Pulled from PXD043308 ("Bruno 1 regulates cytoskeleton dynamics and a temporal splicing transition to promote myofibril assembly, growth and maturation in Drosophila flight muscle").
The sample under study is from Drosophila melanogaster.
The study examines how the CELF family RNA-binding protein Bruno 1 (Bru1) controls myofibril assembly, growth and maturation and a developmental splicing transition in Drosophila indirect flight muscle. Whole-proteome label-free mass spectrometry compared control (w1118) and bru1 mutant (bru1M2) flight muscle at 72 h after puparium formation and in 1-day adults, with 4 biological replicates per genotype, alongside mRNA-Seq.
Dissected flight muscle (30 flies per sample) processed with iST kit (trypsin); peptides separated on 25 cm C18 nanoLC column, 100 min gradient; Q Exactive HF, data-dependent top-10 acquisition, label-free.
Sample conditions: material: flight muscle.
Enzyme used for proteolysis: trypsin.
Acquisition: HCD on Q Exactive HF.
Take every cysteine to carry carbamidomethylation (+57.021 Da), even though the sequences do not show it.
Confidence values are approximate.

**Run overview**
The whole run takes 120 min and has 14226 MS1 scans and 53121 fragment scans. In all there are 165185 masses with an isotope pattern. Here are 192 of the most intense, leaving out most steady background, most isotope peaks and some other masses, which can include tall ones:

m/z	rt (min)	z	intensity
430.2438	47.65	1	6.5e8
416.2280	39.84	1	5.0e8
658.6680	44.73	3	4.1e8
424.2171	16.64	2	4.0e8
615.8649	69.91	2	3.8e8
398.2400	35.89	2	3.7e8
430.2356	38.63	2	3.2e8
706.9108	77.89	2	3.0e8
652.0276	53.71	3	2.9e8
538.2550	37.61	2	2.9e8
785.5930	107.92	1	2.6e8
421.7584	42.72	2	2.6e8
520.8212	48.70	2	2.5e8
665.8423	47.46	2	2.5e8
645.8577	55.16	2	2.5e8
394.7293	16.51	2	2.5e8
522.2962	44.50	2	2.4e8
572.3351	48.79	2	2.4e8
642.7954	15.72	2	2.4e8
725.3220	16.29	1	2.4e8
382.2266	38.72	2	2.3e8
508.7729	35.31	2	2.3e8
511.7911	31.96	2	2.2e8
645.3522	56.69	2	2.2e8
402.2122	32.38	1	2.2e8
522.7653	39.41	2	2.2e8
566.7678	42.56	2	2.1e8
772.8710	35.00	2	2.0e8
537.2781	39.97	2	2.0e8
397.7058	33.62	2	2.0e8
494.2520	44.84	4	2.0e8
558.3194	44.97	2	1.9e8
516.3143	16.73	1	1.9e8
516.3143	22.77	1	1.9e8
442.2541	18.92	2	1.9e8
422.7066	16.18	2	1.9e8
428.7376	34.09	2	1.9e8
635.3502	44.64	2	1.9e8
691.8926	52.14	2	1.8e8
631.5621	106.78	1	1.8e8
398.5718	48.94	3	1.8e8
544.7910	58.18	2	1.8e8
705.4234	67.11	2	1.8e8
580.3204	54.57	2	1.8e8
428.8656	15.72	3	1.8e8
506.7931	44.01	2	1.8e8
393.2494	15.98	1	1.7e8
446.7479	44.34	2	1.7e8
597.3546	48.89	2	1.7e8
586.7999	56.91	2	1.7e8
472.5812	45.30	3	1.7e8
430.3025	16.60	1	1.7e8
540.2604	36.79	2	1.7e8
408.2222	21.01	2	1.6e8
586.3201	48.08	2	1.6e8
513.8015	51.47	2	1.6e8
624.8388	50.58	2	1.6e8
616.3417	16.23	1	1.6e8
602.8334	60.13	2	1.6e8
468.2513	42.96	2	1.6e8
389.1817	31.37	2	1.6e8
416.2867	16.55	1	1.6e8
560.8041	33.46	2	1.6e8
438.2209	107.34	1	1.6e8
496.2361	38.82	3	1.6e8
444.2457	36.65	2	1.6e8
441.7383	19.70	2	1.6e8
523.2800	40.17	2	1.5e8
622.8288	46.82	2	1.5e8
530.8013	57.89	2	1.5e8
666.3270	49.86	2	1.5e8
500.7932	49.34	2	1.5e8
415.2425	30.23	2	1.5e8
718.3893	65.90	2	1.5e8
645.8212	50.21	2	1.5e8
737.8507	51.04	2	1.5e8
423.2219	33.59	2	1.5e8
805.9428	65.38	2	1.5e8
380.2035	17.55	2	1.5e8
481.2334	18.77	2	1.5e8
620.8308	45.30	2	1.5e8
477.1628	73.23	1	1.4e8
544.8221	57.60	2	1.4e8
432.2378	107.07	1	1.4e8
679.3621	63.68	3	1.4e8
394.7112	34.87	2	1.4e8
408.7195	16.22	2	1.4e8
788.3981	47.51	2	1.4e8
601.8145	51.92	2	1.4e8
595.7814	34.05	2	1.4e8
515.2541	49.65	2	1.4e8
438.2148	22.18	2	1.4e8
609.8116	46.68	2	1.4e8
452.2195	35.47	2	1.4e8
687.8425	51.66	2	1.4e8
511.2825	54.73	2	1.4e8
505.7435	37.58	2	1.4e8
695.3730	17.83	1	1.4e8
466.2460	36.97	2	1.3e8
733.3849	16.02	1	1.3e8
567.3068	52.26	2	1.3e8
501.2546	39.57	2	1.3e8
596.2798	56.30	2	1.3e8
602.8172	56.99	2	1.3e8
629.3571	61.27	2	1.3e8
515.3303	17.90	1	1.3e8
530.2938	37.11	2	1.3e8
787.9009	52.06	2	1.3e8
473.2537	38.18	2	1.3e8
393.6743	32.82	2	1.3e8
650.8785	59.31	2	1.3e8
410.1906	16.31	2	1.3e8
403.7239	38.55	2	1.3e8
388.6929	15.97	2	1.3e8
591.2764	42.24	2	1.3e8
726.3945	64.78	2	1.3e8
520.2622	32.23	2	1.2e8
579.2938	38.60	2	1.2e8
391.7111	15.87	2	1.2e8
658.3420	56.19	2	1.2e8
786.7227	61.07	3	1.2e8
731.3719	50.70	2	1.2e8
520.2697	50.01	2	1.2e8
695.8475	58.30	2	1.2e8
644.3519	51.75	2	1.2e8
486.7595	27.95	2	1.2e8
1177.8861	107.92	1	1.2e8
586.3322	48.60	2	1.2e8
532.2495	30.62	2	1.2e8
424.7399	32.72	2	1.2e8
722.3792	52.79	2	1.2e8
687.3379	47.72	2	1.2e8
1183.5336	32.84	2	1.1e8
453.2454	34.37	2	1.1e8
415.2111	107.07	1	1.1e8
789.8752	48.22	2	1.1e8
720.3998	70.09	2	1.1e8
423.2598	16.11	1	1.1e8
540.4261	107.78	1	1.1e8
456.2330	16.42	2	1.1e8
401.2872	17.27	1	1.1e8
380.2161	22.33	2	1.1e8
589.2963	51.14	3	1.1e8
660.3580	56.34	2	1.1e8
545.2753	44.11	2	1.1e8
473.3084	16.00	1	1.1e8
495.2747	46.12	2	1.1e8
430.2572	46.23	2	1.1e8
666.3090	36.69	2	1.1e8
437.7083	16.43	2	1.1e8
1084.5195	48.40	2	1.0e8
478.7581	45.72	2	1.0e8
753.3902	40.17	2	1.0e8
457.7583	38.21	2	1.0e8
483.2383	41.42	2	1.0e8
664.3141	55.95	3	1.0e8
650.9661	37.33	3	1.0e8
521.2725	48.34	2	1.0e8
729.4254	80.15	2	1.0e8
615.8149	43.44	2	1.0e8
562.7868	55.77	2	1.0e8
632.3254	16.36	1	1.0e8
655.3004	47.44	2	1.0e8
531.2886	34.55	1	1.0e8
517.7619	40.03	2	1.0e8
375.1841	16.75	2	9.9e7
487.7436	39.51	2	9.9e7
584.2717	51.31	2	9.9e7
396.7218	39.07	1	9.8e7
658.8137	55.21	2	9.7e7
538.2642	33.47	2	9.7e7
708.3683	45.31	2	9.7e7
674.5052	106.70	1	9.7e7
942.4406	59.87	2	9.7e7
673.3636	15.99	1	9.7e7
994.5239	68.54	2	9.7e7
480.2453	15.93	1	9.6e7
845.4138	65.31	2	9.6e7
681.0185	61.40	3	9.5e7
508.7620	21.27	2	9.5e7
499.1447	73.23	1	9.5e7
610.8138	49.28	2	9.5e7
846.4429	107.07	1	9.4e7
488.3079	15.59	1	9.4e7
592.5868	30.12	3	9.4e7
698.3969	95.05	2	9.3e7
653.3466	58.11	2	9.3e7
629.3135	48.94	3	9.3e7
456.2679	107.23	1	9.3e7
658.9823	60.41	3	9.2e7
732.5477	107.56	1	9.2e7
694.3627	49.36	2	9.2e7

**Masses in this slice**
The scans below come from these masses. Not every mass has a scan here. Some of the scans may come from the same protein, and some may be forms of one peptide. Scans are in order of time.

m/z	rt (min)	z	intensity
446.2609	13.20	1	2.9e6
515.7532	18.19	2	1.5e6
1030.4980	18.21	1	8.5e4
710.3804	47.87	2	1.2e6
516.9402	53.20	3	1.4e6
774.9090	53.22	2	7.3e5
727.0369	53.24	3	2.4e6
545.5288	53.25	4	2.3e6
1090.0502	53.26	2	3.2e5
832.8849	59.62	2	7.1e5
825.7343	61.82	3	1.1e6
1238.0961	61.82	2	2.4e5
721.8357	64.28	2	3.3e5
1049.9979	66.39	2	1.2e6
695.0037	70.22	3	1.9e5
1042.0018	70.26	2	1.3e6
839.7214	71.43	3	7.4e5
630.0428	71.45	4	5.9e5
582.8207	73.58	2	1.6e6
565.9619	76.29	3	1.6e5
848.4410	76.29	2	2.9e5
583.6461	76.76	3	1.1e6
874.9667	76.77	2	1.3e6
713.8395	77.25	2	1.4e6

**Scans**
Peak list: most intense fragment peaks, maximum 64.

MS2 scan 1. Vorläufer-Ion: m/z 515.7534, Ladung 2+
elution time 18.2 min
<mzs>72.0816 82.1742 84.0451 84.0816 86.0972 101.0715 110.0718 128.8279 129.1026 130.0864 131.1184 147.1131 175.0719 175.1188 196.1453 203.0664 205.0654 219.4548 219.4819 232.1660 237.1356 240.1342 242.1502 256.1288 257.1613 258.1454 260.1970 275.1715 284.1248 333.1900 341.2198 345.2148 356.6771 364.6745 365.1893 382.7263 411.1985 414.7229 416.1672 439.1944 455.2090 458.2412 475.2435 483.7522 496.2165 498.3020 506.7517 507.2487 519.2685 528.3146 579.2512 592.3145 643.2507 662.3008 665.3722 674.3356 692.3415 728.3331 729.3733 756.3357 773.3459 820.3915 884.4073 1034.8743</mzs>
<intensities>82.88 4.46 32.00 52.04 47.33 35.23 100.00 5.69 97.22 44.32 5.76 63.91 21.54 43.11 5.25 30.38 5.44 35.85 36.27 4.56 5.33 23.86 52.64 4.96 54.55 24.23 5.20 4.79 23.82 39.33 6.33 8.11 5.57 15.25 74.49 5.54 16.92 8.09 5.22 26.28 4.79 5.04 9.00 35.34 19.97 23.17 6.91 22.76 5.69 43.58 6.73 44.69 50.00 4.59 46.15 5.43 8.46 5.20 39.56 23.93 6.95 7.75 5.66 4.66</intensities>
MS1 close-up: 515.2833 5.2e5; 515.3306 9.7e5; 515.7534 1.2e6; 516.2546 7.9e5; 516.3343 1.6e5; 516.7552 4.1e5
Putative peptide: DSVHGM[Oxidation]IQK [0.99]
Peak labels:
147.1131 y1
275.1715 y2
592.3145 y5
729.3733 y6
365.1893 y6++
414.7229 y7++
458.2412 y8++
203.0664 b2
439.1944 b4
496.2165 b5
643.2507 b6
756.3357 b7
129.1026 y1-H2O
130.0864 y1-NH3
257.1613 y2-H2O
258.1454 y2-NH3
528.3146 y5-CH4SO
665.3722 y6-CH4SO
333.1900 y6-CH4SO++
356.6771 y6-NH3++
382.7263 y7-CH4SO++
284.1248 b3-H2O
579.2512 b6-CH4SO
692.3415 b7-CH4SO
820.3915 b8-CH4SO
175.0719 a2
411.1985 a4
483.7522 p-CH4SO++
506.7517 p-H2O++
205.0654 internal GM[Oxidation]
237.1356 internal VH
242.1502 internal IQ
455.2090 internal HGM[Oxidation]I
72.0816 imm(V)
84.0451 imm(Q-NH3)
84.0816 imm(K-NH3)
86.0972 imm(L/I)
101.0715 imm(Q)
110.0718 imm(H)

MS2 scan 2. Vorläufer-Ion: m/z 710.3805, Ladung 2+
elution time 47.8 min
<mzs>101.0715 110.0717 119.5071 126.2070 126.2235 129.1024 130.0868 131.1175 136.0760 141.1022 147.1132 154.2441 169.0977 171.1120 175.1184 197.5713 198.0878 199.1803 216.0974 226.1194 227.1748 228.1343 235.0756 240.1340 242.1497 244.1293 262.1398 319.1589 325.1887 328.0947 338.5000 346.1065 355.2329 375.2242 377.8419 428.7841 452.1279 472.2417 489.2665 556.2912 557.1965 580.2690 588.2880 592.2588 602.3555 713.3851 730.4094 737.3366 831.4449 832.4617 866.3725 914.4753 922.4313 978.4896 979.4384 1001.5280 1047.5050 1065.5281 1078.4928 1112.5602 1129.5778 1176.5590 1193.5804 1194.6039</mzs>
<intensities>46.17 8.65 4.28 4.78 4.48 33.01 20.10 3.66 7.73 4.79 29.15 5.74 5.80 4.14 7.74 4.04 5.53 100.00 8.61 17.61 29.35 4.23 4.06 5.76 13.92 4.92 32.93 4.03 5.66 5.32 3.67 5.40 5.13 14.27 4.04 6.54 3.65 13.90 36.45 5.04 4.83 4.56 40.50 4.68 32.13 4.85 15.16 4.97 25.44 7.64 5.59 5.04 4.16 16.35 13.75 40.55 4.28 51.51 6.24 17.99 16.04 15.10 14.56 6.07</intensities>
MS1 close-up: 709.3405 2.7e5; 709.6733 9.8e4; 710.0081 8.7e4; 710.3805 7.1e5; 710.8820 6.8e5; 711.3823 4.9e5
Putative peptide: LLQSM[Oxidation]TQLNLDK [0.99]
Peak labels:
147.1132 y1
262.1398 y2
375.2242 y3
489.2665 y4
602.3555 y5
730.4094 y6
831.4449 y7
978.4896 y8
1065.5281 y9
1193.5804 y10
227.1748 b2
355.2329 b3
129.1024 y1-H2O
130.0868 y1-NH3
244.1293 y2-H2O
472.2417 y4-NH3
713.3851 y6-NH3
1001.5280 y9-CH4SO
1047.5050 y9-H2O
1129.5778 y10-CH4SO
1176.5590 y10-NH3
588.2880 y10-H2O++
914.4753 b8-NH3
199.1803 a2
198.0878 internal QS-H2O
216.0974 internal QS
228.1343 internal LN
235.0756 internal SM[Oxidation]
242.1497 internal LQ
101.0715 imm(Q)

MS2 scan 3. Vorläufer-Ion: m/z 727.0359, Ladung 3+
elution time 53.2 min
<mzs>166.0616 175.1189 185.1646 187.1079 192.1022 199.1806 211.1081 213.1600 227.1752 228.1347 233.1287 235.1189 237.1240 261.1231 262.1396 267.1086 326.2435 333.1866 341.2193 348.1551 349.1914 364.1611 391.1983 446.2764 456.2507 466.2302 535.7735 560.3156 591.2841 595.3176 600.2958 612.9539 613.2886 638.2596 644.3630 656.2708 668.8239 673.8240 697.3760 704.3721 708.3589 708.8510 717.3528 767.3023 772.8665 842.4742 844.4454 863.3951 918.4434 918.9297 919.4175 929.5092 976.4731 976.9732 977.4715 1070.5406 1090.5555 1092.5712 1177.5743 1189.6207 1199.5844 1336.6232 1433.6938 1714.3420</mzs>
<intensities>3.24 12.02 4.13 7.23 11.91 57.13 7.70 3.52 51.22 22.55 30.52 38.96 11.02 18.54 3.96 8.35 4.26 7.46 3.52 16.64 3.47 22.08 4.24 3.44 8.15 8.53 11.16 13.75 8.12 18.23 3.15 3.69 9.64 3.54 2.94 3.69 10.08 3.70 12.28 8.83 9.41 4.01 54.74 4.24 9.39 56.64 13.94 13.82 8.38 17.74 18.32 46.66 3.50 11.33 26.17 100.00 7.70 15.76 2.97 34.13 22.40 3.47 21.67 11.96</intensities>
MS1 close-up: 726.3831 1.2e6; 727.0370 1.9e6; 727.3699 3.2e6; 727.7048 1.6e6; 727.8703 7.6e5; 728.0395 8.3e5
Putative peptide: LLVQYEPHEPEFHNISAR [0.99]
Peak labels:
175.1189 y1
333.1866 y3
446.2764 y4
560.3156 y5
697.3760 y6
349.1914 y6++
844.4454 y7
1070.5406 y9
535.7735 y9++
1199.5844 y10
600.2958 y10++
668.8239 y11++
1433.6938 y12
717.3528 y12++
863.3951 y14++
976.9732 y16++
227.1752 b2
326.2435 b3
591.2841 y10-H2O++
772.8665 y13-H2O++
918.9297 y15-NH3++
199.1806 a2
185.1646 internal LV-CO
213.1600 internal LV
228.1347 internal VQ
235.1189 internal PH
267.1086 internal HE
341.2193 internal LVQ
364.1611 internal EPH
391.1983 internal VQY
977.4715 y16++ iso1

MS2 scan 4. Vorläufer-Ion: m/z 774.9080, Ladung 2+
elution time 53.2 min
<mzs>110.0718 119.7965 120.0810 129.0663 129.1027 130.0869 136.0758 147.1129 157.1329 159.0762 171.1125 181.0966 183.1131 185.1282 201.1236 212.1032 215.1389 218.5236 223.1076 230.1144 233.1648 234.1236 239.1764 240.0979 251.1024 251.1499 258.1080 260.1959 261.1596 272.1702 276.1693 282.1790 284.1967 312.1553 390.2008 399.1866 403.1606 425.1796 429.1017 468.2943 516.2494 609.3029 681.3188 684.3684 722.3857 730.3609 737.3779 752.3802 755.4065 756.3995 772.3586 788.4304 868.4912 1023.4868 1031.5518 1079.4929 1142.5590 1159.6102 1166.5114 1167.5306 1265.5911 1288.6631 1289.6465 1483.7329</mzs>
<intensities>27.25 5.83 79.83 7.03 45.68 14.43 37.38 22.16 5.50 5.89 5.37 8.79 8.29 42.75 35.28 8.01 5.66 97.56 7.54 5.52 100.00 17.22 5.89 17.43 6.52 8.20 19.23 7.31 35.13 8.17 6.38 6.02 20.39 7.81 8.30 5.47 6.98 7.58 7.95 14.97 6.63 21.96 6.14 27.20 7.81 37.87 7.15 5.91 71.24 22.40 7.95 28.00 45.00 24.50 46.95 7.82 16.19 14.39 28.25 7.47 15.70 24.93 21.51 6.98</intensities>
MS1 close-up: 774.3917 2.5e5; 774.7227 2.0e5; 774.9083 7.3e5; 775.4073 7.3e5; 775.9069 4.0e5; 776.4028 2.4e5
Putative peptide: FIEQYIASEHALK [0.99]
Peak labels:
147.1129 y1
260.1959 y2
468.2943 y4
684.3684 y6
755.4065 y7
868.4912 y8
1031.5518 y9
1159.6102 y10
1288.6631 y11
261.1596 b2
390.2008 b3
681.3188 b5
129.1027 y1-H2O
130.0869 y1-NH3
233.1648 a2
157.1329 internal IA-CO
159.0762 internal AS
185.1282 internal IA
230.1144 internal EQ-CO
240.0979 internal EQ-H2O
258.1080 internal EQ
425.1796 internal ASEH
110.0718 imm(H)
120.0810 imm(F)
136.0758 imm(Y)

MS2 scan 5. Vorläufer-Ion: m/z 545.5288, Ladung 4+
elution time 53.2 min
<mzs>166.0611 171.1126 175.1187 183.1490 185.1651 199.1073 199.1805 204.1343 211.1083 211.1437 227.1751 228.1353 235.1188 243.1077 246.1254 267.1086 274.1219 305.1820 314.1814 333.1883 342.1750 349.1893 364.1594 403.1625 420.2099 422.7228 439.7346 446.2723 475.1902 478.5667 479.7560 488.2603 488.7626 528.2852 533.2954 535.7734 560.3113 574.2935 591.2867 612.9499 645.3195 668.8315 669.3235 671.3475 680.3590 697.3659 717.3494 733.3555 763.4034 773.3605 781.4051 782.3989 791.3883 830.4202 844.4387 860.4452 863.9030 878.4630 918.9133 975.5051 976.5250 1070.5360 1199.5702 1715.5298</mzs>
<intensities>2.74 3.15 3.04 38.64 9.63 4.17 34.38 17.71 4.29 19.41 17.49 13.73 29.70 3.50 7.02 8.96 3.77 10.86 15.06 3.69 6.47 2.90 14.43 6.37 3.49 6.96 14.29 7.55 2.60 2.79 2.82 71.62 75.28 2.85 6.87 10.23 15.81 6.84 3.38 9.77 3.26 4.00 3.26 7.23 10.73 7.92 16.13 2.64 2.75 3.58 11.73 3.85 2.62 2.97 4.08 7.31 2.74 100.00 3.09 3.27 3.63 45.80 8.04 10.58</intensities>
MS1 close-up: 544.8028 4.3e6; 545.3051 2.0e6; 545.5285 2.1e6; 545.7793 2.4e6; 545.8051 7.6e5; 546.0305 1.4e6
Same neutral mass as scan 3, at another charge and at about the same time. Shared peaks include scan 3's y6, y6++, y7, y9, y9++, y10, y11++ and y12++.
Putative peptide: LLVQYEPHEPEFHNISAR [0.99]
Peak labels:
175.1187 y1
333.1883 y3
446.2723 y4
560.3113 y5
697.3659 y6
349.1893 y6++
844.4387 y7
422.7228 y7++
1070.5360 y9
535.7734 y9++
1199.5702 y10
668.8315 y11++
717.3494 y12++
478.5667 y12+++
227.1751 b2
645.3195 b16+++
591.2867 y10-H2O++
773.3605 y13-NH3++
918.9133 y15-NH3++
733.3555 b12-NH3++
199.1805 a2
364.1594 internal EPH
Further peaks fit a co-eluting peptide: LPPTFLDASK/2 at m/z 544.80, with b2 211.1437, y3 305.1820, y4 420.2099, y5 533.2954, y6 680.3590, y7 781.4051, y8 878.4630

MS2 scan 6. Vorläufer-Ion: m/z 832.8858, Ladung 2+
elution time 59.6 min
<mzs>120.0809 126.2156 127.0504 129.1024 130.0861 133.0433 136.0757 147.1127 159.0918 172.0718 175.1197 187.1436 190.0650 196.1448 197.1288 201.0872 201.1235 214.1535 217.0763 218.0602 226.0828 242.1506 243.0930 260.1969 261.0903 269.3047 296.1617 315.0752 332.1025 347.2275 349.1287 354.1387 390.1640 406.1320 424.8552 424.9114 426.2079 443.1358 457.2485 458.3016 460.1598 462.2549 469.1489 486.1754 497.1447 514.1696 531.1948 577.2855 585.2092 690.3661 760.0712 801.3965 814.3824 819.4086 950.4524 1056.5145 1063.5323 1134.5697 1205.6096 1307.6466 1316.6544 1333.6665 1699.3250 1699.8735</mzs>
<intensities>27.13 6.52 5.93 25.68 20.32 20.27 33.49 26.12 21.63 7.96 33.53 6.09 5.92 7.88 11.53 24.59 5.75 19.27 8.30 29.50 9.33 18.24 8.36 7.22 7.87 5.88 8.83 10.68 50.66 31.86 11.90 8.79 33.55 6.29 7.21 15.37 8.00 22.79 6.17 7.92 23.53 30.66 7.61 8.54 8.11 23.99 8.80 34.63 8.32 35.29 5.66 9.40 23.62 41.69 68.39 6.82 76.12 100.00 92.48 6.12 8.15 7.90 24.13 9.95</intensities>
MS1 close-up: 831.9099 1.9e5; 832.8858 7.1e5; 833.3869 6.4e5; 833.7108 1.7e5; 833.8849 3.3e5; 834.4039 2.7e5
Putative peptide: CGNQAALMELDDSLK [0.99]
Peak labels:
147.1127 y1
260.1969 y2
347.2275 y3
462.2549 y4
577.2855 y5
690.3661 y6
819.4086 y7
950.4524 y8
1063.5323 y9
1134.5697 y10
1205.6096 y11
1333.6665 y12
218.0602 b2
332.1025 b3
460.1598 b4
531.1948 b5
129.1024 y1-H2O
130.0861 y1-NH3
801.3965 y7-H2O
315.0752 b3-NH3
443.1358 b4-NH3
514.1696 b5-NH3
585.2092 b6-NH3
133.0433 a1
190.0650 a2
172.0718 internal GN
201.1235 internal SL
261.0903 internal ME

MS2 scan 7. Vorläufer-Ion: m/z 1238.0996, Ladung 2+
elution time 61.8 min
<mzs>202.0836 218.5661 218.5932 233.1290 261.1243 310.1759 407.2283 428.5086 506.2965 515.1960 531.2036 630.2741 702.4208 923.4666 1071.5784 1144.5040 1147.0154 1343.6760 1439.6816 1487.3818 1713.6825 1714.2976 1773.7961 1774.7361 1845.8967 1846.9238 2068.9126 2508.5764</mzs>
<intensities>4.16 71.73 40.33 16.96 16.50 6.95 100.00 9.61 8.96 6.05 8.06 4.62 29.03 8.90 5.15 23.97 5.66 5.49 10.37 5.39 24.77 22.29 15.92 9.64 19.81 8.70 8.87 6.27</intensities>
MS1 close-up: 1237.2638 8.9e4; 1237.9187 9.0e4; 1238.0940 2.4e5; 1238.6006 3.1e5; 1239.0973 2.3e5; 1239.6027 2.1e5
Putative peptide: VNSDDVPIFQAHGDYDPVVPYK [0.90]
Peak labels:
310.1759 y2
407.2283 y3
506.2965 y4
702.4208 y6
1845.8967 y16
923.4666 y16++
531.2036 b5
630.2741 b6
1773.7961 b16
202.0836 internal NS
233.1290 internal PY-CO
261.1243 internal PY

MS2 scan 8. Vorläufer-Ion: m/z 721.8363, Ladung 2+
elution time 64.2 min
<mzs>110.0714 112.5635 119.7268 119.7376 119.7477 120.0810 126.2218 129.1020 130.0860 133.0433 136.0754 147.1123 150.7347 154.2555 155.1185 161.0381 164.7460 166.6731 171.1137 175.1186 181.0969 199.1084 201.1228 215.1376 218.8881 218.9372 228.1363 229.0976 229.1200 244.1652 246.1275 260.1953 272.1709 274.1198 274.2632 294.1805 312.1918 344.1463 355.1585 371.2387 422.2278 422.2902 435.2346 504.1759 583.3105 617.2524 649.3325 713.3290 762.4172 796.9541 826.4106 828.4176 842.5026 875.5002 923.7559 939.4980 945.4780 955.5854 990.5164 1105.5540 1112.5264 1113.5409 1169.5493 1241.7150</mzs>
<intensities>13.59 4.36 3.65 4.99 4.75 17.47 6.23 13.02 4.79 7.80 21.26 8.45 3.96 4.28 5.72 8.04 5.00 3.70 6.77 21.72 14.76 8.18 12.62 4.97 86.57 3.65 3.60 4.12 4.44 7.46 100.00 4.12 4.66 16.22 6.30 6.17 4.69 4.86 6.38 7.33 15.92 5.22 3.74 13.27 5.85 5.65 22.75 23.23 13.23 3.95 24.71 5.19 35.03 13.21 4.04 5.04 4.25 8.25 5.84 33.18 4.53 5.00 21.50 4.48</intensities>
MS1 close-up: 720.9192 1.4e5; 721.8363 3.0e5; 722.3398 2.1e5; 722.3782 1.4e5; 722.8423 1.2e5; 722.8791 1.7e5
Putative peptide: CIDDLLYDM[Oxidation]IR [0.99]
Peak labels:
175.1186 y1
435.2346 y3
713.3290 y5
826.4106 y6
939.4980 y7
1169.5493 y9
274.1198 b2
504.1759 b4
617.2524 b5
371.2387 y3-CH4SO
649.3325 y5-CH4SO
762.4172 y6-CH4SO
875.5002 y7-CH4SO
1105.5540 y9-CH4SO
133.0433 a1
246.1275 a2
344.1463 internal IDD
136.0754 imm(Y)

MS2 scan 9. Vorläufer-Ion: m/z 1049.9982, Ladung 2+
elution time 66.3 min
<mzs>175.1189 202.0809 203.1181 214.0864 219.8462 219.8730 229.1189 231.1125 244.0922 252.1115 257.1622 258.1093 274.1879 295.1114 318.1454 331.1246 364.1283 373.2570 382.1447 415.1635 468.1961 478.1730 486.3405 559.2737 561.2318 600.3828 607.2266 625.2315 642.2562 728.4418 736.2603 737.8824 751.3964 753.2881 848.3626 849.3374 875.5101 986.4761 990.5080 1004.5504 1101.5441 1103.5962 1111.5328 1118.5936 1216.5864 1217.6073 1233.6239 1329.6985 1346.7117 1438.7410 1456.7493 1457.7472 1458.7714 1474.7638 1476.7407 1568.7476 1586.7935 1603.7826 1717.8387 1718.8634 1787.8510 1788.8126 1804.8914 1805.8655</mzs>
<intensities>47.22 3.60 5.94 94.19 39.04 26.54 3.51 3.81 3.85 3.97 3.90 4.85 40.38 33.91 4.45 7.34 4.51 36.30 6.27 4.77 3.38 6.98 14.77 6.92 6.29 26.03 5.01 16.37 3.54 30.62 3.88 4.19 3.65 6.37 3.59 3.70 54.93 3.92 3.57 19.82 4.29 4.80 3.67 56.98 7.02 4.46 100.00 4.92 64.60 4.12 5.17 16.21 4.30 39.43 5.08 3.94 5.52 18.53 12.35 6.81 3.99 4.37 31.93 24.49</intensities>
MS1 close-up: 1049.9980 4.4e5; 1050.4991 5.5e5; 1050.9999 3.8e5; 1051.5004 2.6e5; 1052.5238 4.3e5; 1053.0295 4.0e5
Putative peptide: FM[Oxidation]SNEQLDNEFQNLVVR [0.99]
Peak labels:
175.1189 y1
274.1879 y2
373.2570 y3
486.3405 y4
600.3828 y5
728.4418 y6
875.5101 y7
1004.5504 y8
1118.5936 y9
1233.6239 y10
1346.7117 y11
1474.7638 y12
737.8824 y12++
1717.8387 y14
1804.8914 y15
295.1114 b2
382.1447 b3
625.2315 b5
753.2881 b6
257.1622 y2-NH3
1216.5864 y10-NH3
1456.7493 y12-H2O
1457.7472 y12-NH3
1586.7935 y13-NH3
1787.8510 y15-NH3
231.1125 b2-CH4SO
318.1454 b3-CH4SO
364.1283 b3-H2O
478.1730 b4-H2O
561.2318 b5-CH4SO
607.2266 b5-H2O
736.2603 b6-NH3
848.3626 b7-H2O
849.3374 b7-NH3
202.0809 internal SN
229.1189 internal LD
244.0922 internal NE
258.1093 internal EQ
331.1246 internal SNE

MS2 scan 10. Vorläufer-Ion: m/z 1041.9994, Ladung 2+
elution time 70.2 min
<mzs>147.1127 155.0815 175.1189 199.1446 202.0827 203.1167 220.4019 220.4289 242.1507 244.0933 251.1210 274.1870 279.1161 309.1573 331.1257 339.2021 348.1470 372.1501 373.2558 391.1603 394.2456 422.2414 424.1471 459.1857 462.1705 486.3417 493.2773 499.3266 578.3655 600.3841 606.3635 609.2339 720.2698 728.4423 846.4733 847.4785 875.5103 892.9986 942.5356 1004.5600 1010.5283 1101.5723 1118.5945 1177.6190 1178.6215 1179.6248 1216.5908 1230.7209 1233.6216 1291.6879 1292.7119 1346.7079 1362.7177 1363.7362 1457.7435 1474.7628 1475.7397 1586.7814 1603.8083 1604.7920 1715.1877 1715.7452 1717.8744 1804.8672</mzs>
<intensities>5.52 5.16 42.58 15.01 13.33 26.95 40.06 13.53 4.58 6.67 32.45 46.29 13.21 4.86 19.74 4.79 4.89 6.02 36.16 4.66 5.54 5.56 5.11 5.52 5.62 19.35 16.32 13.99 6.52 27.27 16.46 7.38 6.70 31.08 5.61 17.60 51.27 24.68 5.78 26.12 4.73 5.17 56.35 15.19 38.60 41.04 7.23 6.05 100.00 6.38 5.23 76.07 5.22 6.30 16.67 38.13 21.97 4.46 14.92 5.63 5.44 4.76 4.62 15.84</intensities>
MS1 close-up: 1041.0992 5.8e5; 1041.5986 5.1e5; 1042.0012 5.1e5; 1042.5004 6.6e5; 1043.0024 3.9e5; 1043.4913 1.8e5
Relative to scan 9, this peptide measures about 16.00 Da lighter. The peaks in common include scan 9's y6, y7, y8, y9, y10, y11, y12 and y15. Moved by the same mass: that scan's b2 to 279.1161, b5 to 609.2339.
Putative peptide: FMSNEQLDNEFQNLVVR [0.99]
Peak labels:
175.1189 y1
274.1870 y2
373.2558 y3
486.3417 y4
600.3841 y5
728.4423 y6
875.5103 y7
1004.5600 y8
1118.5945 y9
1233.6216 y10
1346.7079 y11
1474.7628 y12
1603.8083 y13
1804.8672 y15
279.1161 b2
609.2339 b5
1101.5723 y9-NH3
1216.5908 y10-NH3
1457.7435 y12-NH3
1586.7814 y13-NH3
720.2698 b6-NH3
251.1210 a2
199.1446 internal VV
202.0827 internal SN
242.1507 internal QL
244.0933 internal NE
331.1257 internal SNE
372.1501 internal NEQ
391.1603 internal NEF
459.1857 internal SNEQ

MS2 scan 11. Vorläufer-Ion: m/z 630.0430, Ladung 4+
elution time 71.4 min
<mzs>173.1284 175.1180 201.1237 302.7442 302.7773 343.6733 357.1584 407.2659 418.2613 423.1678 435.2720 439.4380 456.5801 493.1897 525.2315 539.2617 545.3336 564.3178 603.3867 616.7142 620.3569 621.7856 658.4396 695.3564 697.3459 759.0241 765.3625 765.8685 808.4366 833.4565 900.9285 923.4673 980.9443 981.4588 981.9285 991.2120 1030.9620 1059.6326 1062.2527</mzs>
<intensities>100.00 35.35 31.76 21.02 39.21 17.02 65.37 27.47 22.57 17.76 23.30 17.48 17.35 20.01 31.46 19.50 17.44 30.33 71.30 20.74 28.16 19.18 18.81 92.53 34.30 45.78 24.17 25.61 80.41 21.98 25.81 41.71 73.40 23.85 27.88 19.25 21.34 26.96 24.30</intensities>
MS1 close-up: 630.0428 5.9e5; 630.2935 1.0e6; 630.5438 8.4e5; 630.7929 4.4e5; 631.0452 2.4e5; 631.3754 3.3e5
Putative peptide: CPVTVCGDVHGQFHDLMELFR [0.99]
Peak labels:
175.1180 y1
435.2720 y3
564.3178 y4
695.3564 y5
808.4366 y6
923.4673 y7
765.3625 y12++
900.9285 y15++
980.9443 y16++
357.1584 b3
539.2617 b5-H2O
765.8685 y12++ iso1

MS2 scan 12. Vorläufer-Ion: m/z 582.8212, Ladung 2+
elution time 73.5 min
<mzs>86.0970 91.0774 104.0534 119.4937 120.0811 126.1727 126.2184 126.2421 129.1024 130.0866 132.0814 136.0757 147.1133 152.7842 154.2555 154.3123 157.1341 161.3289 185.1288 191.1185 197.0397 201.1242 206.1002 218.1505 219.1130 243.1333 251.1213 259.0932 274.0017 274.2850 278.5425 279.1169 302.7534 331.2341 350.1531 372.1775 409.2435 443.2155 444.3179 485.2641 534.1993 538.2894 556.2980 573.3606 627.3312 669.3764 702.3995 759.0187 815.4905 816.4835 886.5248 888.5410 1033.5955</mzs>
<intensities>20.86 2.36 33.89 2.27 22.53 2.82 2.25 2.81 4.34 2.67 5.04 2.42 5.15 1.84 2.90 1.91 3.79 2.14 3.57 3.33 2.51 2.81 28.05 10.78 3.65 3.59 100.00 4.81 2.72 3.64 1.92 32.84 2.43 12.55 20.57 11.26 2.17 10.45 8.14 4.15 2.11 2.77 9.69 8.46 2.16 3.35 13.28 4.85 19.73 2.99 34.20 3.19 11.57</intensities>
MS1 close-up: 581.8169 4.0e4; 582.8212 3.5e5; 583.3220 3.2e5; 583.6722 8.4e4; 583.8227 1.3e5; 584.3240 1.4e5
Putative peptide: MFALEELLAK [0.99]
Peak labels:
147.1133 y1
218.1505 y2
331.2341 y3
444.3179 y4
573.3606 y5
702.3995 y6
815.4905 y7
886.5248 y8
1033.5955 y9
279.1169 b2
350.1531 b3
129.1024 y1-H2O
130.0866 y1-NH3
201.1242 y2-NH3
251.1213 a2
157.1341 internal AL-CO
185.1288 internal AL
191.1185 internal FA-CO
219.1130 internal FA
243.1333 internal LE
259.0932 internal EE
372.1775 internal LEE
443.2155 internal ALEE
485.2641 internal LEEL
86.0970 imm(L/I)
104.0534 imm(M)
120.0811 imm(F)

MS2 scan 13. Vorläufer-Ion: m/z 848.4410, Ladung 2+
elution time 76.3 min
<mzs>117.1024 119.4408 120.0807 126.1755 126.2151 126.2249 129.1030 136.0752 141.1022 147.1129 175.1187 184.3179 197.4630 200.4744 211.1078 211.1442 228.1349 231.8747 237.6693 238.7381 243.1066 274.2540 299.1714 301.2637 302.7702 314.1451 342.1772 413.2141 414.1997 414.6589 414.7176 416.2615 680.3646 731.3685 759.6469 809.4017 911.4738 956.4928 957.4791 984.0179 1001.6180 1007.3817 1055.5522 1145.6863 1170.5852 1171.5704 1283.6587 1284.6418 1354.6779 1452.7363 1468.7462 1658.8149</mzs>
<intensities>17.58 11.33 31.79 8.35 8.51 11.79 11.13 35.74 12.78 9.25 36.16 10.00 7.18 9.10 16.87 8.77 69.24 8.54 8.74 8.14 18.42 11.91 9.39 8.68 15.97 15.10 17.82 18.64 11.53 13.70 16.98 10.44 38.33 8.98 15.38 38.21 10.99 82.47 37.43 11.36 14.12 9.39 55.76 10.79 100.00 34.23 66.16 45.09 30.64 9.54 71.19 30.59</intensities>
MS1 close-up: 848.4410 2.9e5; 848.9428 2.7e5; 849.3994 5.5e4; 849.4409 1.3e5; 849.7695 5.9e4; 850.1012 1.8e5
Putative peptide: VQNALDVFETYLQR [0.99]
Peak labels:
175.1187 y1
416.2615 y3
680.3646 y5
809.4017 y6
956.4928 y7
1055.5522 y8
1170.5852 y9
1283.6587 y10
1354.6779 y11
1468.7462 y12
228.1349 b2
342.1772 b3
413.2141 b4
211.1078 b2-NH3
243.1066 internal QN
299.1714 internal NAL
314.1451 internal QNA
414.1997 internal NALD
120.0807 imm(F)
136.0752 imm(Y)

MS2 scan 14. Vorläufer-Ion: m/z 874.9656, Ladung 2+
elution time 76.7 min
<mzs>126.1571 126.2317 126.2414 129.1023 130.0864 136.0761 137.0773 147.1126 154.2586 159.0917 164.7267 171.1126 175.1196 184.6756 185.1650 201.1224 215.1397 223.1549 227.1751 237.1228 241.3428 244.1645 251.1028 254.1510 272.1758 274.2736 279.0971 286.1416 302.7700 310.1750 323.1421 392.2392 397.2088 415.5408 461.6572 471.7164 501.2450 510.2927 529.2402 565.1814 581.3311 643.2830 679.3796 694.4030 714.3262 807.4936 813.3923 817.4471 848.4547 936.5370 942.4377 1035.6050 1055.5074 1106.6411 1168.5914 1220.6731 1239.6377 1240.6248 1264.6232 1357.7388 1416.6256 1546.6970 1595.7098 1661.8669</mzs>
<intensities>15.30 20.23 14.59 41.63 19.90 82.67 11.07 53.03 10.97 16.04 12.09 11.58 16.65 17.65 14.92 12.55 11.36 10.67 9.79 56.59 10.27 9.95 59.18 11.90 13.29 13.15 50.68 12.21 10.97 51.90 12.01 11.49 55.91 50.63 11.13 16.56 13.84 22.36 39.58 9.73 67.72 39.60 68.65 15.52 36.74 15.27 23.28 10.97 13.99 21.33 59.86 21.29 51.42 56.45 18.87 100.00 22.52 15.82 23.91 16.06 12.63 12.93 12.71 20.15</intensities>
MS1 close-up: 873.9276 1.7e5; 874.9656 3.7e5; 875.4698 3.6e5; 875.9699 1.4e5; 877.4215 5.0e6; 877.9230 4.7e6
Putative peptide: DYLHNAVELIALSYK [0.99]
Peak labels:
147.1126 y1
310.1750 y2
397.2088 y3
510.2927 y4
581.3311 y5
694.4030 y6
807.4936 y7
936.5370 y8
1035.6050 y9
1106.6411 y10
1220.6731 y11
1357.7388 y12
679.3796 y12++
817.4471 y14++
279.0971 b2
529.2402 b4
643.2830 b5
714.3262 b6
813.3923 b7
942.4377 b8
471.7164 b8++
1055.5074 b9
1168.5914 b10
1239.6377 b11
129.1023 y1-H2O
130.0864 y1-NH3
251.1028 a2
501.2450 a4
171.1126 internal AV
201.1224 internal LS
227.1751 internal LI
136.0761 imm(Y)

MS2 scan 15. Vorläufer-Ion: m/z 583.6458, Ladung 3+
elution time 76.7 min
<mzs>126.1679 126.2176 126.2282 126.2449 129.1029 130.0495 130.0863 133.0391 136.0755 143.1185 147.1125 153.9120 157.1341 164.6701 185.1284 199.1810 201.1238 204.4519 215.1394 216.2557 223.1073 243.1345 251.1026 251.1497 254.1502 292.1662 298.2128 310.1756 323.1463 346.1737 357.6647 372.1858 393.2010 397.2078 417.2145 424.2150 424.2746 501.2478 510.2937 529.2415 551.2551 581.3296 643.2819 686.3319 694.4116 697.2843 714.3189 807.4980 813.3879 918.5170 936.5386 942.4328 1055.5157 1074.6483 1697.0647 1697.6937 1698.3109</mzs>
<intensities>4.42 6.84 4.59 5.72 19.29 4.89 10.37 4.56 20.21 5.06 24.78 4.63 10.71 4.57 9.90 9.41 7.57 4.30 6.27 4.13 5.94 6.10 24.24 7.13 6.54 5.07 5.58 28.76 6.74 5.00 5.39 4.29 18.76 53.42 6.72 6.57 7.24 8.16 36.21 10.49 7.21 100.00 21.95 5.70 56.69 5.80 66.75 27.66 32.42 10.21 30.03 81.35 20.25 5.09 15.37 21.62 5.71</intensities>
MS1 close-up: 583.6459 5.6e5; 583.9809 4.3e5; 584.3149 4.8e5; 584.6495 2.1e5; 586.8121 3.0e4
The same neutral mass as scan 14, at another charge and at about the same time. Shared peaks include that scan's y1, y2, y3, y4, y5, y6, y7 and y8.
Putative peptide: DYLHNAVELIALSYK [0.99]
Peak labels:
147.1125 y1
310.1756 y2
397.2078 y3
510.2937 y4
581.3296 y5
694.4116 y6
807.4980 y7
936.5386 y8
529.2415 b4
643.2819 b5
714.3189 b6
357.6647 b6++
813.3879 b7
942.4328 b8
1055.5157 b9
129.1029 y1-H2O
130.0863 y1-NH3
292.1662 y2-H2O
251.1026 a2
501.2478 a4
157.1341 internal IA-CO
185.1284 internal IA
201.1238 internal LS
215.1394 internal EL-CO
243.1345 internal EL
251.1497 internal LH
298.2128 internal LIA
323.1463 internal HNA
136.0755 imm(Y)

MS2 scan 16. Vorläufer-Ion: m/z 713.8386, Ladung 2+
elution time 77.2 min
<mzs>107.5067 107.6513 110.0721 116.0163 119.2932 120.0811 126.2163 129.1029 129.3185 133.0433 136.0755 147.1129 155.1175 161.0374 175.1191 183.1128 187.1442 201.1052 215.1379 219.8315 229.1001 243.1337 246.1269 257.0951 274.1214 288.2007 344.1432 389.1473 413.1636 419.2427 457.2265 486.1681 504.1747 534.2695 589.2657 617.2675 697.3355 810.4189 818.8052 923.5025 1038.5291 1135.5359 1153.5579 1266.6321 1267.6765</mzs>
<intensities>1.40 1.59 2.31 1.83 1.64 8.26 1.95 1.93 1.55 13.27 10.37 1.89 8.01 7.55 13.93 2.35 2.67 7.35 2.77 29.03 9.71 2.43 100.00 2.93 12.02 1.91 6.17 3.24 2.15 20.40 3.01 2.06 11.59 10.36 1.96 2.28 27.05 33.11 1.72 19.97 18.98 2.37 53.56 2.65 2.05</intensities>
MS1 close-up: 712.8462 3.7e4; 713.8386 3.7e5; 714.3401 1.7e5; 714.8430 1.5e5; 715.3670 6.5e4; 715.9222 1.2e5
Relative to scan 8, this peptide measures about 16.00 Da lighter. Shared peaks include scan 8's b2, b4, b5 and y1. Moved by the same mass: that scan's y3 to 419.2427, y5 to 697.3355, y6 to 810.4189, y7 to 923.5025, y9 to 1153.5579.
Putative peptide: CIDDLLYDMIR [0.99]
Peak labels:
175.1191 y1
288.2007 y2
419.2427 y3
534.2695 y4
697.3355 y5
810.4189 y6
923.5025 y7
1038.5291 y8
1153.5579 y9
1266.6321 y10
274.1214 b2
389.1473 b3
504.1747 b4
617.2675 b5
1135.5359 y9-H2O
486.1681 b4-H2O
133.0433 a1
246.1269 a2
589.2657 a5
344.1432 internal IDD
457.2265 internal IDDL
136.0755 imm(Y)

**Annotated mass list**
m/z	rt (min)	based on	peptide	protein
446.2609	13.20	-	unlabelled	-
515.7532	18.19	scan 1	DSVHGM[Oxidation]IQK	palmitoyl-protein hydrolase (C0PV64)
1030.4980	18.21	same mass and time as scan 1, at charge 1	DSVHGM[Oxidation]IQK	palmitoyl-protein hydrolase (C0PV64)
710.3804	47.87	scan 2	LLQSM[Oxidation]TQLNLDK	mRpS22
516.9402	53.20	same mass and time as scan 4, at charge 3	FIEQYIASEHALK	mRpS22
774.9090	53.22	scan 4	FIEQYIASEHALK	mRpS22
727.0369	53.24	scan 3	LLVQYEPHEPEFHNISAR	mRpS22
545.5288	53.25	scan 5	LLVQYEPHEPEFHNISAR	mRpS22
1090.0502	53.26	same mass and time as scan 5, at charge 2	LLVQYEPHEPEFHNISAR	mRpS22
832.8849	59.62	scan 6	CGNQAALMELDDSLK	mts
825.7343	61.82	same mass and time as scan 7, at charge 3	VNSDDVPIFQAHGDYDPVVPYK	palmitoyl-protein hydrolase (C0PV64)
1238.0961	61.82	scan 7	VNSDDVPIFQAHGDYDPVVPYK	palmitoyl-protein hydrolase (C0PV64)
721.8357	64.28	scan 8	CIDDLLYDM[Oxidation]IR	mRpS22
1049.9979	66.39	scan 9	FM[Oxidation]SNEQLDNEFQNLVVR	mRpS22
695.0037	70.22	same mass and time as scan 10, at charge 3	FMSNEQLDNEFQNLVVR	mRpS22
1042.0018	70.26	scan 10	FMSNEQLDNEFQNLVVR	mRpS22
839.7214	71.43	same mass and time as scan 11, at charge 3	CPVTVCGDVHGQFHDLMELFR	mts
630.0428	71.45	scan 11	CPVTVCGDVHGQFHDLMELFR	mts
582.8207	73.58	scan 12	MFALEELLAK	mRpS22
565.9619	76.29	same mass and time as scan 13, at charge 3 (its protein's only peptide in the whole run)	VQNALDVFETYLQR	gfzf (rests on one peptide)
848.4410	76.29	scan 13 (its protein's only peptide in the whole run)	VQNALDVFETYLQR	gfzf (rests on one peptide)
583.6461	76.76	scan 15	DYLHNAVELIALSYK	mRpS22
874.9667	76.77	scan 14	DYLHNAVELIALSYK	mRpS22
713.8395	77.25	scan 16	CIDDLLYDMIR	mRpS22

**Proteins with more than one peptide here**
- Scans 1 and 7: 2 peptides of palmitoyl-protein hydrolase (CG18815-RA, C0PV64). These scans cover residues 87-95 and 150-171 of its 279 residues.
- Scans 2, 3, 4, 5, 8, 9, 10, 12, 14, 15 and 16: 7 peptides of GH07821p (mRpS22, Q9VAY9). These scans cover residues 51-62, 78-94, 182-191, 205-222, 254-264, 266-280 and 347-359 of its 393 residues.
- Scans 6 and 11: 2 peptides of Serine/threonine-protein phosphatase PP2A (mts, P23696). These scans cover residues 50-70 and 269-283 of its 309 residues.